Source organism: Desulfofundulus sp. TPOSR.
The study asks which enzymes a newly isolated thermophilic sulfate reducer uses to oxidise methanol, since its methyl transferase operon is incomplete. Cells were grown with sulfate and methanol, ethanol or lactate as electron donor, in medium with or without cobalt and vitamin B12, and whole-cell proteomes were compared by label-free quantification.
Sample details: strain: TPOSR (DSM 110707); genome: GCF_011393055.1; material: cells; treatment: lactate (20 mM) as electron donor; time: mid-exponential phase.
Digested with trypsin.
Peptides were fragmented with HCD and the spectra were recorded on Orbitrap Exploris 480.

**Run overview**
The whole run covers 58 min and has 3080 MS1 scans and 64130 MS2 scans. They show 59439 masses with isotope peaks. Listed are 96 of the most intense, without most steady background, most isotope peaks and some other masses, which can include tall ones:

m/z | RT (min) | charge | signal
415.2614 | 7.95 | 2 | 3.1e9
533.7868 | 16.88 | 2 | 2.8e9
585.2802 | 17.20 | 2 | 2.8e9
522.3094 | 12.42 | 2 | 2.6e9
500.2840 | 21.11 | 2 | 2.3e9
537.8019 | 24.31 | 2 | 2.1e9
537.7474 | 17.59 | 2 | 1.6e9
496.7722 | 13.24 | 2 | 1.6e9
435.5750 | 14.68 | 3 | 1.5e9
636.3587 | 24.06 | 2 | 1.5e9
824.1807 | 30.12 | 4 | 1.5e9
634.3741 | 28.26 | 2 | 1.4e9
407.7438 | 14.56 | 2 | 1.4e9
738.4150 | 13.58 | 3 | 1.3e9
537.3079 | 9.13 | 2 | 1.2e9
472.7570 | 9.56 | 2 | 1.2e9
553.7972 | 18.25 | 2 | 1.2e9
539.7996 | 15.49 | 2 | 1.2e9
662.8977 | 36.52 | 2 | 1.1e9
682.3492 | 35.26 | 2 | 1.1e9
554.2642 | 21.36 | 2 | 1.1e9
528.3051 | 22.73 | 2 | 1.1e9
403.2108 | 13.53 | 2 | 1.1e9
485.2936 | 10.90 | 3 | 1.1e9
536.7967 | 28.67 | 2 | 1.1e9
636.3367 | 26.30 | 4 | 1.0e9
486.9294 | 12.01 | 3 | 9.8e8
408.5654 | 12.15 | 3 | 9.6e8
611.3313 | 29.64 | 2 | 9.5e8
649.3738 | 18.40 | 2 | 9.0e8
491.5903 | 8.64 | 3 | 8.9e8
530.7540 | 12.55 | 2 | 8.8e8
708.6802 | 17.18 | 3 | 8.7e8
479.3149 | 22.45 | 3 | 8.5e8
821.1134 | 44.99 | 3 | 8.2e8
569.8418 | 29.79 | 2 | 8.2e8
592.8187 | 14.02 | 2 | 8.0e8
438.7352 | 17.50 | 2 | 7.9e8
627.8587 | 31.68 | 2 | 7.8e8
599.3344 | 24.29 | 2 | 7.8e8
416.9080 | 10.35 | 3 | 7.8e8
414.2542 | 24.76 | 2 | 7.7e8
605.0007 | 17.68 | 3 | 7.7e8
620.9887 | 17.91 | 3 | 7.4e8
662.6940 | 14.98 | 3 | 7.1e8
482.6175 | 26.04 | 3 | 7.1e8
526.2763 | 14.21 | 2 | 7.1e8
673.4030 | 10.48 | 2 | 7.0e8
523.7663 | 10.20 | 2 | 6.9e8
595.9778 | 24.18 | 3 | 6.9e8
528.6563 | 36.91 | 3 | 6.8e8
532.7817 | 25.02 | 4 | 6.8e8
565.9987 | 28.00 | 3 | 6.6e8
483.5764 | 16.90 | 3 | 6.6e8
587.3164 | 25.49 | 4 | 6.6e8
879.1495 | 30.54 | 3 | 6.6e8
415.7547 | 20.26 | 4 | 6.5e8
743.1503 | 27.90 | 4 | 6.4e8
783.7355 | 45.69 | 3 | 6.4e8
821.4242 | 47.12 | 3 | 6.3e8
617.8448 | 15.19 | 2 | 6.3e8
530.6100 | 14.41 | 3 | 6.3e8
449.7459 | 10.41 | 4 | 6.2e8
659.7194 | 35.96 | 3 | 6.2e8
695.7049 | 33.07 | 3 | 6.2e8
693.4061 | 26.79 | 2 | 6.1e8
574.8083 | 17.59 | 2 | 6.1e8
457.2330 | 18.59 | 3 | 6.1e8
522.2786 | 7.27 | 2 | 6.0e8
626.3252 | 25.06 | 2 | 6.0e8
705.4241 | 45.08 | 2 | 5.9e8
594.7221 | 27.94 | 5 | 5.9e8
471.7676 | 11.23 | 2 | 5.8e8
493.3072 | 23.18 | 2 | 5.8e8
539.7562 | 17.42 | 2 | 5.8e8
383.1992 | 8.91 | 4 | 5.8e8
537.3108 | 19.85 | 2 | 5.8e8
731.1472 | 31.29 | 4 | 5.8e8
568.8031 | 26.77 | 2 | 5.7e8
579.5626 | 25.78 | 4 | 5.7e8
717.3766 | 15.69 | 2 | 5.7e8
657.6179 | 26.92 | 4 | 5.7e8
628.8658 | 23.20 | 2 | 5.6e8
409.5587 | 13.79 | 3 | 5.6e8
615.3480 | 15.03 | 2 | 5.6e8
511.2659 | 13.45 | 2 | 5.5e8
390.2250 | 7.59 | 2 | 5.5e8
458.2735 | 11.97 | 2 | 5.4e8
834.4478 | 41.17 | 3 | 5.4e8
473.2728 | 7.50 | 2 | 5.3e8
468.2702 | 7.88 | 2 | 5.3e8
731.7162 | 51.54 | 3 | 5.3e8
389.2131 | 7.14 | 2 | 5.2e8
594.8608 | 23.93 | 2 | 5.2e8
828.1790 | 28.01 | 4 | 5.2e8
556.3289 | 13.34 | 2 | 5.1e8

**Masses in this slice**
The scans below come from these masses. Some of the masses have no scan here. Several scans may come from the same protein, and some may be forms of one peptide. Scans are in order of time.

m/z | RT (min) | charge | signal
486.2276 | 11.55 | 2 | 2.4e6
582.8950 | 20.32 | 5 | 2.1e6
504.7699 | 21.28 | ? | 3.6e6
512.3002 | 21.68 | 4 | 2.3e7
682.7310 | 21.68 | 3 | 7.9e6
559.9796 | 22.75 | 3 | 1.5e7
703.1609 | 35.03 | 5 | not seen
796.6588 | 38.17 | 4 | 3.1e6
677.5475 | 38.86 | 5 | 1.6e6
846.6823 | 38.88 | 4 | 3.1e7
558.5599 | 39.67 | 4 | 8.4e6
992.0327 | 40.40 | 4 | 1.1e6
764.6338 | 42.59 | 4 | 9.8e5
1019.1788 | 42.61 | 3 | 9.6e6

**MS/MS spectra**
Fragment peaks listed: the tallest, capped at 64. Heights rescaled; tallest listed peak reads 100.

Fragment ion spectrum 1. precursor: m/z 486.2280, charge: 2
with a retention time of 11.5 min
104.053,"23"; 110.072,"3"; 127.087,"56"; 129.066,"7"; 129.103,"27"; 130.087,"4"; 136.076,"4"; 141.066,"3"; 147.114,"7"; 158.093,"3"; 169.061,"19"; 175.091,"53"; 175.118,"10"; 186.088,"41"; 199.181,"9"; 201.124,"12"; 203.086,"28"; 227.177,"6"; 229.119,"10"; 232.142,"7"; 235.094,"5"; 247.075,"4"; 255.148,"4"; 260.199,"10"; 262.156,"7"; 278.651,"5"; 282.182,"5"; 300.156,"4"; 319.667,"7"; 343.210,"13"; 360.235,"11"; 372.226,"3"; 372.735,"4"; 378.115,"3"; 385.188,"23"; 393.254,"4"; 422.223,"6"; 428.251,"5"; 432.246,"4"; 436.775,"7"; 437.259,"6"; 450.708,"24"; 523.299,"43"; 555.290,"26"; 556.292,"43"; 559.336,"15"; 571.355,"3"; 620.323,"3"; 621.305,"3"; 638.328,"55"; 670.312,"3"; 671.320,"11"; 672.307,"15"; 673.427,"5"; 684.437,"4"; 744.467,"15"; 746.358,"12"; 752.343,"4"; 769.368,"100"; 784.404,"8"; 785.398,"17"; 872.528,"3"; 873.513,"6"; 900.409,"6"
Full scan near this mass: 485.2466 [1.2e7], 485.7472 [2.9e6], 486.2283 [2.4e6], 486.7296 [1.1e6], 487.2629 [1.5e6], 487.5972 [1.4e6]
Marked peaks:
y1 175.12
y2 232.14
y3 360.24
y4 523.30
y4²⁺ 262.16
y5 638.33
y5²⁺ 319.67
y6 769.37
y6²⁺ 385.19
y7 900.41
y7²⁺ 450.71
b2 203.09
y1-NH3 158.09
y3-NH3 343.21
y5-H2O 620.32
y5-NH3 621.31
y6-NH3 752.34
a2 175.09
int MD 247.08
int MMD 378.12
immonium M 104.05
immonium Y 136.08
Sequence: AMMDYKGR (prob. 99%)
Source protein: Translation initiation factor IF-2 (infB, A0A1M6B4N7, Desulfofundulus thermosubterraneus)

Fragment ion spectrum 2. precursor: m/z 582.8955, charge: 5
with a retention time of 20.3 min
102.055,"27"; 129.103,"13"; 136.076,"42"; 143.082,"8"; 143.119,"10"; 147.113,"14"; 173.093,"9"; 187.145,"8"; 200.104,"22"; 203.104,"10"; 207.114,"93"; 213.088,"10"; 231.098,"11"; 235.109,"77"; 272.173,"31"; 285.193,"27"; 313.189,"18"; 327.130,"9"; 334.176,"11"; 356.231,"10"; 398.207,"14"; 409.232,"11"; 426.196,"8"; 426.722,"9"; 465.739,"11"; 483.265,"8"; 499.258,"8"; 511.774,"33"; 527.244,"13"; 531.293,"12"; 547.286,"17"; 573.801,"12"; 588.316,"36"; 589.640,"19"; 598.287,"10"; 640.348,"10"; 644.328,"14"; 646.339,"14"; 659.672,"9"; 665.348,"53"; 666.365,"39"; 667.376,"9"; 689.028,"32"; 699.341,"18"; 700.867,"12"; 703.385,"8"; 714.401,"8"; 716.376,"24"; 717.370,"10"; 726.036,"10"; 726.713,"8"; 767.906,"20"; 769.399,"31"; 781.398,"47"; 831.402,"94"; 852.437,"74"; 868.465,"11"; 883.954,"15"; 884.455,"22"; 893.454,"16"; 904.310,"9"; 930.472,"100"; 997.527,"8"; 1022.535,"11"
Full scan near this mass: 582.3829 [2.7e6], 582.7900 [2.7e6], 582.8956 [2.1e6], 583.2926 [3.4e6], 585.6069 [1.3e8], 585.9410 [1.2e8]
Marked peaks:
y1 147.11
y5 640.35
y6 769.40
y7 868.47
y11²⁺ 644.33
y12²⁺ 700.87
y15²⁺ 883.95
y15³⁺ 589.64
y17³⁺ 646.34
y18²⁺ 997.53
y18³⁺ 665.35
y19³⁺ 689.03
b2 231.10
y1-H2O 129.10
b2-H2O 213.09
b3-H2O 327.13
b4-H2O 426.20
b5-H2O 527.24
b6-H2O 598.29
b7-H2O 699.34
a1 102.06
a2 203.10
immonium Y 136.08
y15²⁺ iso1 884.46
Sequence: ETNVTATEAGGITQHIGAYQVEHNNKK (prob. 90%)
Source protein: Translation initiation factor IF-2 (infB, A0A1M6B4N7, Desulfofundulus thermosubterraneus)

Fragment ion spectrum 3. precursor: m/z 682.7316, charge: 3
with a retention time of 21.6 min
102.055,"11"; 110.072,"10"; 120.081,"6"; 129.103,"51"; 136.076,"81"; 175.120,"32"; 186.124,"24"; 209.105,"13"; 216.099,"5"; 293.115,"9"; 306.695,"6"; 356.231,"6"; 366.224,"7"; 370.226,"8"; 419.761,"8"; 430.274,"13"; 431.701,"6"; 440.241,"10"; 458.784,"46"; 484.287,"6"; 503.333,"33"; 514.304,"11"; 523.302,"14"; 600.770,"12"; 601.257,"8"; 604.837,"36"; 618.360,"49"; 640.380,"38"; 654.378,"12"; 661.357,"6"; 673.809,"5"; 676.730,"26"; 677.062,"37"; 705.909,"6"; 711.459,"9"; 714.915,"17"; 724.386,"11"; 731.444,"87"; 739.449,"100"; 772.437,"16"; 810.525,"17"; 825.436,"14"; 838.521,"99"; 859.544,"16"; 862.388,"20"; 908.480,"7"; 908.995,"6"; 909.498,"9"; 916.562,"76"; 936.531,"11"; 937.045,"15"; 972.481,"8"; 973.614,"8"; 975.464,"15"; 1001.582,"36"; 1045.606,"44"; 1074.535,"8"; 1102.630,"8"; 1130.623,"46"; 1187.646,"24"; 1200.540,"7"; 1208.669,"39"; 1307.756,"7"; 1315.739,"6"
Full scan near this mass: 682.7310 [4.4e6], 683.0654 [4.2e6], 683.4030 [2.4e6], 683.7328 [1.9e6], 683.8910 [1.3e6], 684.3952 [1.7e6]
Marked peaks:
y1 175.12
y4 503.33
y5 618.36
y6 731.44
y6²⁺ 366.22
y7 859.54
y7²⁺ 430.27
y8 916.56
y8²⁺ 458.78
y9 1045.61
y9²⁺ 523.30
y10 1208.67
y10²⁺ 604.84
y11²⁺ 654.38
b4 484.29
b6 640.38
b7 739.45
b7²⁺ 370.23
b8 838.52
b8²⁺ 419.76
b9 1001.58
b10 1130.62
b11 1187.65
b12 1315.74
b13²⁺ 714.92
b14²⁺ 772.44
b17²⁺ 936.53
y9-H2O²⁺ 514.30
y16-NH3²⁺ 909.00
b13-H2O²⁺ 705.91
a7 711.46
a8 810.53
a10 1102.63
precursor-H2O³⁺ 676.73
precursor-NH3³⁺ 677.06
int GK 186.12
int YE 293.12
immonium E 102.06
immonium Y 136.08
y16-NH3²⁺ iso1 909.50
Sequence: VIRDGVVVYEGKLDSLKR (prob. 99%)
Source protein: Translation initiation factor IF-2 (infB, A0A1M6B4N7, Desulfofundulus thermosubterraneus)

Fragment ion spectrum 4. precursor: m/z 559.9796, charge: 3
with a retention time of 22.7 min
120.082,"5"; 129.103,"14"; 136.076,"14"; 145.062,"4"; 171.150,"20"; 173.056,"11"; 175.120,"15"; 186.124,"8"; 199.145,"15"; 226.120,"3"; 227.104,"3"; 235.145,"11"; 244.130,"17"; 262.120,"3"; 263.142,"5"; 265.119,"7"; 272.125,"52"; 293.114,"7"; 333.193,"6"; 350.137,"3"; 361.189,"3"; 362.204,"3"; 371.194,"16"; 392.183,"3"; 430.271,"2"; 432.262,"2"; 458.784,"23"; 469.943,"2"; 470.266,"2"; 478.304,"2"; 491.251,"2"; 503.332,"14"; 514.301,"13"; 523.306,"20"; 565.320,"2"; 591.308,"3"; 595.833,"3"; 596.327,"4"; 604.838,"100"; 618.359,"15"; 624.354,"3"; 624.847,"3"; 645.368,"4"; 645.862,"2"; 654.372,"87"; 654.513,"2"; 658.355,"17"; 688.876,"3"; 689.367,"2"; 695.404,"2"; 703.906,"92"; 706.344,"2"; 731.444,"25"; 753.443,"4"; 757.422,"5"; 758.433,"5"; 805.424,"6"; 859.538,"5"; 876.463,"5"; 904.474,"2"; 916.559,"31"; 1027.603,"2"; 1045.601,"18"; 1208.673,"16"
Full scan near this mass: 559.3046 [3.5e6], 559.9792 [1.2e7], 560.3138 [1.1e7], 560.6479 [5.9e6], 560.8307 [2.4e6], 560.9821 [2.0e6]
Against scan 3, the neutral mass is about 368.26 Da lighter. Shared peaks include scan 3's y7²⁺, y8, y8²⁺, y9, y9²⁺, y10, y10²⁺ and y11²⁺. Moved by the same mass: that scan's b6 to 272.13 (b3 here), b7 to 371.19 (b4 here), b8 to 470.27 (b5 here).
Marked peaks:
y1 175.12
y4 503.33
y5 618.36
y6 731.44
y7 859.54
y7²⁺ 430.27
y8 916.56
y8²⁺ 458.78
y9 1045.60
y9²⁺ 523.31
y10 1208.67
y10²⁺ 604.84
y11²⁺ 654.37
y12²⁺ 703.91
y13²⁺ 753.44
b2 173.06
b3 272.13
b4 371.19
b5 470.27
y9-H2O 1027.60
y9-H2O²⁺ 514.30
y10-H2O²⁺ 595.83
y10-NH3²⁺ 596.33
y11-H2O²⁺ 645.37
y11-NH3²⁺ 645.86
a2 145.06
a3 244.13
int VV-CO 171.15
int GK 186.12
int VV 199.15
int VY-CO 235.15
int VY 263.14
int YE-CO 265.12
int YE 293.11
int YEG 350.14
int VYE 392.18
int VVYE 491.25
immonium Y 136.08
Sequence: DGVVVYEGKLDSLKR (prob. 99%)
Source protein: Translation initiation factor IF-2 (infB, A0A1M6B4N7, Desulfofundulus thermosubterraneus)
Probably mixed in: FGGVVPEVASR, charge 2, m/z 559.30; its peaks: b3 262.12, b4 361.19, y6 658.36, y7 757.42

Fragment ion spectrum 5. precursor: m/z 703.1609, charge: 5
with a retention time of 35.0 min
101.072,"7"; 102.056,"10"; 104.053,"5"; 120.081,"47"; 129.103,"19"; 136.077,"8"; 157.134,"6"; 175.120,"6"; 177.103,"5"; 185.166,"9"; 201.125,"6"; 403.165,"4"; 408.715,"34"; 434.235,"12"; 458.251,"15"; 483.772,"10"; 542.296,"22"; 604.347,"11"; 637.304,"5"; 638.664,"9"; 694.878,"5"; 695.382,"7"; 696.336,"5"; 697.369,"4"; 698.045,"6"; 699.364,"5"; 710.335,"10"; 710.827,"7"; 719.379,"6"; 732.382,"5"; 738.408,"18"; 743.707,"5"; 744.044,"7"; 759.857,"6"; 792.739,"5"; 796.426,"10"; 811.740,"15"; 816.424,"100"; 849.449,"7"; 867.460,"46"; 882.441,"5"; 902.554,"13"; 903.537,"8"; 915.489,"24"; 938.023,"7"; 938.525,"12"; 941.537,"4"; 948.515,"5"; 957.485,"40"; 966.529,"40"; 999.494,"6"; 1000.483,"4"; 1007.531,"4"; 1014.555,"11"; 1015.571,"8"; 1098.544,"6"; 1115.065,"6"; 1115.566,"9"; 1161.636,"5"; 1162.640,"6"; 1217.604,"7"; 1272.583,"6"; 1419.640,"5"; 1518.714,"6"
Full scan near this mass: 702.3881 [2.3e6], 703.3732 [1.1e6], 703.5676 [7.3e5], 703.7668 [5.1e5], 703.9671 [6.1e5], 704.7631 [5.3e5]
Marked peaks:
y1 175.12
y5 604.35
y6 719.38
y7 816.42
y7²⁺ 408.72
y8 915.49
y8²⁺ 458.25
y9 1014.56
y10 1161.64
y17²⁺ 957.49
y17³⁺ 638.66
y20²⁺ 1115.07
y20³⁺ 743.71
y21³⁺ 792.74
y22³⁺ 811.74
y24³⁺ 882.44
b6 542.30
b8 738.41
b9 867.46
b9²⁺ 434.24
b10 966.53
b10²⁺ 483.77
b3-H2O²⁺ 120.08
b9-H2O 849.45
b10-H2O 948.52
immonium Q 101.07
immonium E 102.06
y20³⁺ iso1 744.04
y20²⁺ iso1 1115.57
y10 iso1 1162.64
Sequence: KAGPSTPVEVLGFSEVPHAGDQFFVVPDEKTAR (prob. 90%)
Source protein: Translation initiation factor IF-2 (infB, A0A1M6B4N7, Desulfofundulus thermosubterraneus)

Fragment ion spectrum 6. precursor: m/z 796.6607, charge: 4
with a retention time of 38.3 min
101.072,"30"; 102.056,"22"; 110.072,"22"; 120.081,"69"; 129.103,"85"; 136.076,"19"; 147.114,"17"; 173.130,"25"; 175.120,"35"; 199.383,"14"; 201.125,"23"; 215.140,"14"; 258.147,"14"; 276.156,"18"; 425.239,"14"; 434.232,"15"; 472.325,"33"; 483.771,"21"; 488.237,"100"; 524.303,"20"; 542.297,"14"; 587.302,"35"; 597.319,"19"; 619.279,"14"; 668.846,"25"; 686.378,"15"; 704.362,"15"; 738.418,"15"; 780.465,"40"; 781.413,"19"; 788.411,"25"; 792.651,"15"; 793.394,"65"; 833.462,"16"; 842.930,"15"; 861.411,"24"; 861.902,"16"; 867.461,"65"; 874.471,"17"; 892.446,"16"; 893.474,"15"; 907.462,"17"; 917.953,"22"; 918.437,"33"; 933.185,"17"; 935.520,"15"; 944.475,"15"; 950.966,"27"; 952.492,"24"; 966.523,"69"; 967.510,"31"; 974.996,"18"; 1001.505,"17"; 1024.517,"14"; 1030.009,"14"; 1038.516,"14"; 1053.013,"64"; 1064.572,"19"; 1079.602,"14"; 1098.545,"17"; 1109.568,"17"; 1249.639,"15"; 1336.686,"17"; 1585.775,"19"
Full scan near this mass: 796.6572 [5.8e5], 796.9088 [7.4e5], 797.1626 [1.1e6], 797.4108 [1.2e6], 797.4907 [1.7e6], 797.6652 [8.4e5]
Compared with scan 5, the neutral mass is about 328.15 Da lighter. Shared peaks include that scan's b6, b8, b9, b9²⁺, b10 and b10²⁺. Shifted by that mass, divided by the ion's charge: scan 5's y17²⁺ to 793.39 (y14²⁺ here).
Marked peaks:
y1 147.11
y2 276.16
y4 488.24
y5 587.30
y6 686.38
y14 1585.78
y14²⁺ 793.39
y15²⁺ 842.93
y16²⁺ 907.46
y17²⁺ 950.97
y18²⁺ 1024.52
y19²⁺ 1053.01
y20²⁺ 1109.57
b6 542.30
b8 738.42
b9 867.46
b9²⁺ 434.23
b10 966.52
b10²⁺ 483.77
b11 1079.60
b19²⁺ 952.49
b21²⁺ 1038.52
b24²⁺ 1249.64
y1-H2O 129.10
y2-H2O 258.15
b21-NH3²⁺ 1030.01
int PVEV 425.24
immonium Q 101.07
immonium E 102.06
immonium H 110.07
immonium F 120.08
Sequence: KAGPSTPVEVLGFSEVPHAGDQFFVVPDEK (prob. 99%)
Source protein: Translation initiation factor IF-2 (infB, A0A1M6B4N7, Desulfofundulus thermosubterraneus)

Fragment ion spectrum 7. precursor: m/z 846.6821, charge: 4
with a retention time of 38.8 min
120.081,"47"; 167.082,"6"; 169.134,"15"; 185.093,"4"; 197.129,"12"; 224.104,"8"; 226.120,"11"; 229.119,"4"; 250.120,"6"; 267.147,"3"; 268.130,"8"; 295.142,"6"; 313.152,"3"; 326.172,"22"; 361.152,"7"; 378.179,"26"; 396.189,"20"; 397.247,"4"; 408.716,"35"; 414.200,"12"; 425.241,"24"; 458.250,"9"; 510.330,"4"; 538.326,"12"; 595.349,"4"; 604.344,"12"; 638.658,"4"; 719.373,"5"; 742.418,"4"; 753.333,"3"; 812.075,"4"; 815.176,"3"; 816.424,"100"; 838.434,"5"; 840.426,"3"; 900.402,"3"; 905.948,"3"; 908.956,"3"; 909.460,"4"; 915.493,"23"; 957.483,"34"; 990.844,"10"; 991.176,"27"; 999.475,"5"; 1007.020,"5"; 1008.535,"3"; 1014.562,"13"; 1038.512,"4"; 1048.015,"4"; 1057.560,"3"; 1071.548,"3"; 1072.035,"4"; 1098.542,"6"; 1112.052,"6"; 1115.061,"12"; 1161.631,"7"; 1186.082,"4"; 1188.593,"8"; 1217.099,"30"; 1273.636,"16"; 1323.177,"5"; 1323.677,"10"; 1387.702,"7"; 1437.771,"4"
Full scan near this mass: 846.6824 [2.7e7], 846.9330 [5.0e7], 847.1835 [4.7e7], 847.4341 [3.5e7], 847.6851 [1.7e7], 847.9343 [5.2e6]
Compared with scan 5, this peptide measures about 128.07 Da lighter. The peaks in common include that scan's y7²⁺, y8, y8²⁺, y9, y10, y17²⁺, y17³⁺ and y20²⁺.
Marked peaks:
y5 604.34
y6 719.37
y7 816.42
y7²⁺ 408.72
y8 915.49
y8²⁺ 458.25
y9 1014.56
y10 1161.63
y15²⁺ 840.43
y16²⁺ 908.96
y17²⁺ 957.48
y17³⁺ 638.66
y18²⁺ 1007.02
y19²⁺ 1071.55
y20²⁺ 1115.06
y21²⁺ 1188.59
y22²⁺ 1217.10
y23²⁺ 1273.64
y24²⁺ 1323.18
y25²⁺ 1387.70
y27³⁺ 990.84
b3 226.12
b4 313.15
b5 414.20
b9 838.43
b11 1008.54
b21²⁺ 1038.51
b22²⁺ 1112.05
b4-H2O 295.14
b5-H2O 396.19
int PS-H2O 167.08
int PV-CO 169.13
int PS 185.09
int PV 197.13
int VE 229.12
int PVE 326.17
int PVEV 425.24
int PVEVL 538.33
int PVEVLG 595.35
immonium F 120.08
y16²⁺ iso1 909.46
y27³⁺ iso1 991.18
y24²⁺ iso1 1323.68
Sequence: AGPSTPVEVLGFSEVPHAGDQFFVVPDEKTAR (prob. 99%)
Source protein: Translation initiation factor IF-2 (infB, A0A1M6B4N7, Desulfofundulus thermosubterraneus)

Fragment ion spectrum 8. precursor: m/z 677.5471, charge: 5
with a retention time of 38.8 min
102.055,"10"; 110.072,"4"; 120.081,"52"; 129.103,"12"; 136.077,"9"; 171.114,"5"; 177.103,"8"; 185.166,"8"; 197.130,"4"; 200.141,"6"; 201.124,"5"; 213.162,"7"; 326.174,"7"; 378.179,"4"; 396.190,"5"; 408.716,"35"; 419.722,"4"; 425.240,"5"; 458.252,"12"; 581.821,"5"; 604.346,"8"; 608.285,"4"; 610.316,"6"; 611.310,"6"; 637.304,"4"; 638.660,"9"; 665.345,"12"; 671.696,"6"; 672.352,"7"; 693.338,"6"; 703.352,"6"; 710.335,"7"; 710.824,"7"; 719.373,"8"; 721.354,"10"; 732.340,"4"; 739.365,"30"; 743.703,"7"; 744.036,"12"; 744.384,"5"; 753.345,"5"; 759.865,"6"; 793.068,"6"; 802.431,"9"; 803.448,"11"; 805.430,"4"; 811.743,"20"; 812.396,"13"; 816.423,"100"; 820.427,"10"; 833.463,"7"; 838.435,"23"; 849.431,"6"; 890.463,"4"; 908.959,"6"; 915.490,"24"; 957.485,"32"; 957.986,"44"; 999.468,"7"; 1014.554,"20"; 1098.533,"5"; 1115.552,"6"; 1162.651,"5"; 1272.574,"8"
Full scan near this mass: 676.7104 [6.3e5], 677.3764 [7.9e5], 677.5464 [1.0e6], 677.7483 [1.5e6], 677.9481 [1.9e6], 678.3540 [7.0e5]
Same neutral mass as scan 7, in a different charge state and at about the same time. Recurring here: that scan's y7, y7²⁺, y8, y8²⁺, y9, y16²⁺, y17²⁺ and y17³⁺.
Marked peaks:
y5 604.35
y6 719.37
y7 816.42
y7²⁺ 408.72
y8 915.49
y8²⁺ 458.25
y9 1014.55
y16²⁺ 908.96
y17²⁺ 957.49
y17³⁺ 638.66
y20³⁺ 743.70
y22³⁺ 811.74
y23³⁺ 849.43
b7 610.32
b8 739.37
b9 838.44
b5-H2O 396.19
b8-H2O 721.35
b9-H2O 820.43
int LG 171.11
int VL-CO 185.17
int PV 197.13
int VL 213.16
int PVE 326.17
int PVEV 425.24
int PSTPVE 611.31
immonium E 102.06
immonium H 110.07
immonium F 120.08
y20³⁺ iso1 744.04
y17²⁺ iso1 957.99
Sequence: AGPSTPVEVLGFSEVPHAGDQFFVVPDEKTAR (prob. 90%)
Source protein: Translation initiation factor IF-2 (infB, A0A1M6B4N7, Desulfofundulus thermosubterraneus)

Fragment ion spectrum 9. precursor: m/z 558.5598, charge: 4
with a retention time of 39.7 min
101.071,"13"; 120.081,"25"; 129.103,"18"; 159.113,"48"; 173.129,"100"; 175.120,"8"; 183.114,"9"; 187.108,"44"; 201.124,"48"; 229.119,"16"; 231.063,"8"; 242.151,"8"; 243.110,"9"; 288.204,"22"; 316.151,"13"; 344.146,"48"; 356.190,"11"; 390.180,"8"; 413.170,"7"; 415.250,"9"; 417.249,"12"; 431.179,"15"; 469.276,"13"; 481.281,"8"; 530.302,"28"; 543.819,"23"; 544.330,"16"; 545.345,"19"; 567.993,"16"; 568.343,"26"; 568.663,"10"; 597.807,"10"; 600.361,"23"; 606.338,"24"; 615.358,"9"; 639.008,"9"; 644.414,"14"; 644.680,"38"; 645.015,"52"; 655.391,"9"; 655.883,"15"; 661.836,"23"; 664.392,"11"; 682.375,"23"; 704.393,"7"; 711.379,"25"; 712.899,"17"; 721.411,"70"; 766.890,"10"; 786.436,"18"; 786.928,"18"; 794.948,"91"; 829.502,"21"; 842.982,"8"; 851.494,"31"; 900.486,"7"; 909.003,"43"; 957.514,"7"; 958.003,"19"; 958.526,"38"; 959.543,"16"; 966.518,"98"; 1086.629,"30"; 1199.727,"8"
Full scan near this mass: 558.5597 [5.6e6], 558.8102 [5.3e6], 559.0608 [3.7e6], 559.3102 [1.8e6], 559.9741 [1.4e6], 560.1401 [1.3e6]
Marked peaks:
y1 175.12
y2 288.20
y3 417.25
y4 545.35
y5 644.41
y7 829.50
y7²⁺ 415.25
y8 958.53
y9 1086.63
y9²⁺ 543.82
y10 1199.73
y10²⁺ 600.36
y11²⁺ 664.39
y12²⁺ 721.41
y12³⁺ 481.28
y13²⁺ 794.95
y13³⁺ 530.30
y14²⁺ 851.49
y14³⁺ 567.99
y15²⁺ 909.00
y15³⁺ 606.34
y16²⁺ 966.52
y16³⁺ 644.68
y17³⁺ 682.38
y18³⁺ 711.38
b2 187.11
y11-H2O²⁺ 655.39
y11-NH3²⁺ 655.88
y12-NH3²⁺ 712.90
y13-NH3²⁺ 786.44
y14-NH3²⁺ 842.98
y15-NH3²⁺ 900.49
y16-H2O²⁺ 957.51
y16-NH3²⁺ 958.00
a2 159.11
int SL-CO 173.13
int SL-H2O 183.11
int SL 201.12
int LD 229.12
int DD 231.06
int QI 242.15
int NQ 243.11
int SLD 316.15
int LDD 344.15
int FNQ 390.18
int SLDD 431.18
immonium Q 101.07
immonium F 120.08
y16³⁺ iso1 645.02
Sequence: VSLDDLFNQIKEGQVKELR (prob. 99%)
Source protein: Translation initiation factor IF-2 (infB, A0A1M6B4N7, Desulfofundulus thermosubterraneus)

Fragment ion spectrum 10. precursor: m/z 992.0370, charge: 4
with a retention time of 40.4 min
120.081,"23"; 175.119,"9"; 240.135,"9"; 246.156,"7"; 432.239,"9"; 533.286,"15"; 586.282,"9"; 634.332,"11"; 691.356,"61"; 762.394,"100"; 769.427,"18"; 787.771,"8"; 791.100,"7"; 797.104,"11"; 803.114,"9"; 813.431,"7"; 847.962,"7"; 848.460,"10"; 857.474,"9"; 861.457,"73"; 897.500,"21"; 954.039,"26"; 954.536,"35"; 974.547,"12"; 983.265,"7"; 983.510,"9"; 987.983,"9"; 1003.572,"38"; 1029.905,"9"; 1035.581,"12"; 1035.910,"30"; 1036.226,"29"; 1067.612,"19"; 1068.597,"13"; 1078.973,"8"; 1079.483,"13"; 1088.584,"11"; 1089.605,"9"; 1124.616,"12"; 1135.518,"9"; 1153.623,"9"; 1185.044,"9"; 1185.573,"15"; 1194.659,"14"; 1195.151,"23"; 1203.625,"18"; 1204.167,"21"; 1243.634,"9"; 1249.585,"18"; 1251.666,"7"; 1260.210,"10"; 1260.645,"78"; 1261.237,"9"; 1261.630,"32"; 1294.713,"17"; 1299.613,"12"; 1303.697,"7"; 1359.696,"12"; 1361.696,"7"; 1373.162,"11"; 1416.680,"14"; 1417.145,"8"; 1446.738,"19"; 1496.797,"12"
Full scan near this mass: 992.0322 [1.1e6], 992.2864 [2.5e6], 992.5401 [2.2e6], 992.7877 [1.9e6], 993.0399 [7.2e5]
Marked peaks:
y1 175.12
y2 246.16
y3 432.24
y4 533.29
y5 634.33
y6 691.36
y7 762.39
y8 861.46
y9 974.55
y10 1088.58
y11 1203.63
y12 1260.65
y13 1359.70
y14 1446.74
b8 813.43
b17²⁺ 847.96
b18²⁺ 897.50
b19²⁺ 954.04
b20²⁺ 1003.57
b21²⁺ 1067.61
b22²⁺ 1124.62
b25²⁺ 1260.21
b26²⁺ 1303.70
b31³⁺ 1035.58
b32³⁺ 1068.60
y12-NH3 1243.63
b3-H2O 240.14
b12-H2O 1251.67
b24-H2O²⁺ 1194.66
b24-NH3²⁺ 1195.15
b26-H2O²⁺ 1294.71
b17²⁺ iso1 848.46
b19²⁺ iso1 954.54
b31³⁺ iso1 1035.91
Sequence: GTVIEAELDKGRGPVATVLVQNGTLSVGDNLVAGTTWAR (prob. 99%)
Source protein: Translation initiation factor IF-2 (infB, A0A1M6B4N7, Desulfofundulus thermosubterraneus)

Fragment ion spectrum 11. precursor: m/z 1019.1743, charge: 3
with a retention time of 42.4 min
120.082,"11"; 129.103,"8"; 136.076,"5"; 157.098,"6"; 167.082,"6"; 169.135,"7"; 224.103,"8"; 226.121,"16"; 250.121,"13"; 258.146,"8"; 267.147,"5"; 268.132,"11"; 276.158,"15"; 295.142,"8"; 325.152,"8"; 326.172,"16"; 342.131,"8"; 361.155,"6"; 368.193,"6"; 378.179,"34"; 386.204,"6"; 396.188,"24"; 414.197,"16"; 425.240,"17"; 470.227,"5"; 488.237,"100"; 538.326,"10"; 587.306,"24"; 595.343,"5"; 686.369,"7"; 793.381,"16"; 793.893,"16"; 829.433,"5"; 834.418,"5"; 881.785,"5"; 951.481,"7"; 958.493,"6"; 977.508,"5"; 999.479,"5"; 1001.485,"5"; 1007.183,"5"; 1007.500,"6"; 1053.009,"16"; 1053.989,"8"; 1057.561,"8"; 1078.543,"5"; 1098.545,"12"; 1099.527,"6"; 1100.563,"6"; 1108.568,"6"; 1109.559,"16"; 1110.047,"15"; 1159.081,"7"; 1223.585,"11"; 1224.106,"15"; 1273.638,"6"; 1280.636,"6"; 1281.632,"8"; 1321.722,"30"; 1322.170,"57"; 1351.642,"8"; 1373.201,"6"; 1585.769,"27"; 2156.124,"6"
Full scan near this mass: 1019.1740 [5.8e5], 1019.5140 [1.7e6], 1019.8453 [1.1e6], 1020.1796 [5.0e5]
Against scan 6, this peptide measures about 128.11 Da lighter. Recurring here: that scan's y2, y4, y5, y6, y14, y14²⁺, y19²⁺ and y20²⁺.
Marked peaks:
y2 276.16
y4 488.24
y5 587.31
y6 686.37
y9 1108.57
y10 1223.59
y11 1280.64
y12 1351.64
y14 1585.77
y14²⁺ 793.38
y19²⁺ 1053.01
y20²⁺ 1109.56
y21²⁺ 1159.08
b3 226.12
b5 414.20
y1-H2O 129.10
y2-H2O 258.15
y4-H2O 470.23
y15-NH3²⁺ 834.42
b4-H2O 295.14
b5-H2O 396.19
a5 386.20
int PVE 326.17
int PDE 342.13
int PVEV 425.24
int PVEVL 538.33
int PVEVLG 595.34
immonium F 120.08
y11 iso1 1281.63
Sequence: AGPSTPVEVLGFSEVPHAGDQFFVVPDEK (prob. 99%)
Source protein: Translation initiation factor IF-2 (infB, A0A1M6B4N7, Desulfofundulus thermosubterraneus)

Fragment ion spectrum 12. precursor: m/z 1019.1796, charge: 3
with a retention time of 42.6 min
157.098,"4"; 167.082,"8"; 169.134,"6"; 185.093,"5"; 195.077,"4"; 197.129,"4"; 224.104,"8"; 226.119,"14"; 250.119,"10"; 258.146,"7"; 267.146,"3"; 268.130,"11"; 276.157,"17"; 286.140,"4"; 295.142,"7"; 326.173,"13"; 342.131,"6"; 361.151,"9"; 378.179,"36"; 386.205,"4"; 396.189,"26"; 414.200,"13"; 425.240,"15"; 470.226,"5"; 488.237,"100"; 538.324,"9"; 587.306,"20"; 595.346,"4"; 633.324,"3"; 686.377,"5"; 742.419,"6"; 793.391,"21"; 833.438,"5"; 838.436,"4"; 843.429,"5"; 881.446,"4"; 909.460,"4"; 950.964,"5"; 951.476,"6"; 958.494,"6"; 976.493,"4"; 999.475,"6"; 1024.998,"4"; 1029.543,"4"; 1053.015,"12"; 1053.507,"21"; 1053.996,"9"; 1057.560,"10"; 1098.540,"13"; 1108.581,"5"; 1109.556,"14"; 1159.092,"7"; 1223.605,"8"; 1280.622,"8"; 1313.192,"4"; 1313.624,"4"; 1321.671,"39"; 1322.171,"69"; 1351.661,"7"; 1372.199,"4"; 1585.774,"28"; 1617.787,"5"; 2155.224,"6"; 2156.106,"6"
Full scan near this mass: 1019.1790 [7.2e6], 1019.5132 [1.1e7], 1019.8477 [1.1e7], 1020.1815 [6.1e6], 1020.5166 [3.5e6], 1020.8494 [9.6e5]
The same precursor as scan 11 and at about the same time. The peaks in common include that scan's y10, y11, y12, y14, y14²⁺, y19²⁺, y20²⁺ and y21²⁺.
Marked peaks:
y2 276.16
y4 488.24
y5 587.31
y6 686.38
y7 833.44
y9 1108.58
y10 1223.61
y11 1280.62
y12 1351.66
y14 1585.77
y14²⁺ 793.39
y17²⁺ 950.96
y19²⁺ 1053.02
y20²⁺ 1109.56
y21²⁺ 1159.09
y24²⁺ 1321.67
y25²⁺ 1372.20
y27³⁺ 976.49
b3 226.12
b5 414.20
b9 838.44
y2-H2O 258.15
y4-H2O 470.23
b4-H2O 295.14
b5-H2O 396.19
a5 386.21
int PS-CO 157.10
int PS-H2O 167.08
int PV-CO 169.13
int PS 185.09
int PV 197.13
int PST-H2O 268.13
int PST 286.14
int PVE 326.17
int PDE 342.13
int PVEV 425.24
int PVEVL 538.32
int PVEVLG 595.35
y24²⁺ iso1 1322.17
Sequence: AGPSTPVEVLGFSEVPHAGDQFFVVPDEK (prob. 99%)
Source protein: Translation initiation factor IF-2 (infB, A0A1M6B4N7, Desulfofundulus thermosubterraneus)

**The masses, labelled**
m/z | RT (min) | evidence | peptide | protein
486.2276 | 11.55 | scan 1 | AMMDYKGR | infB
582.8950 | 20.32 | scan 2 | ETNVTATEAGGITQHIGAYQVEHNNKK | infB
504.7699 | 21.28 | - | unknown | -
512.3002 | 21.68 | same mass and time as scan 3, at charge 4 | VIRDGVVVYEGKLDSLKR | infB
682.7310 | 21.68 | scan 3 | VIRDGVVVYEGKLDSLKR | infB
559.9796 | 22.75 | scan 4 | DGVVVYEGKLDSLKR | infB
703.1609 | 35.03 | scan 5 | KAGPSTPVEVLGFSEVPHAGDQFFVVPDEKTAR | infB
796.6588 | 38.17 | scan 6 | KAGPSTPVEVLGFSEVPHAGDQFFVVPDEK | infB
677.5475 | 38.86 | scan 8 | AGPSTPVEVLGFSEVPHAGDQFFVVPDEKTAR | infB
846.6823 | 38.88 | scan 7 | AGPSTPVEVLGFSEVPHAGDQFFVVPDEKTAR | infB
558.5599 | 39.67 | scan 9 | VSLDDLFNQIKEGQVKELR | infB
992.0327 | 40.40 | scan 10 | GTVIEAELDKGRGPVATVLVQNGTLSVGDNLVAGTTWAR | infB
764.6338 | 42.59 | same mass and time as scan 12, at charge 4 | AGPSTPVEVLGFSEVPHAGDQFFVVPDEK | infB
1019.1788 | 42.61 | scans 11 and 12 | AGPSTPVEVLGFSEVPHAGDQFFVVPDEK | infB

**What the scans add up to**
- Scans 1, 2, 3, 4, 5, 6, 7, 8, 9, 10, 11 and 12: 10 peptides of Translation initiation factor IF-2 (infB, A0A1M6B4N7, Desulfofundulus thermosubterraneus). These scans cover residues 373-399, 527-565, 568-575, 579-611, 633-651 and 791-808 of its 851 residues.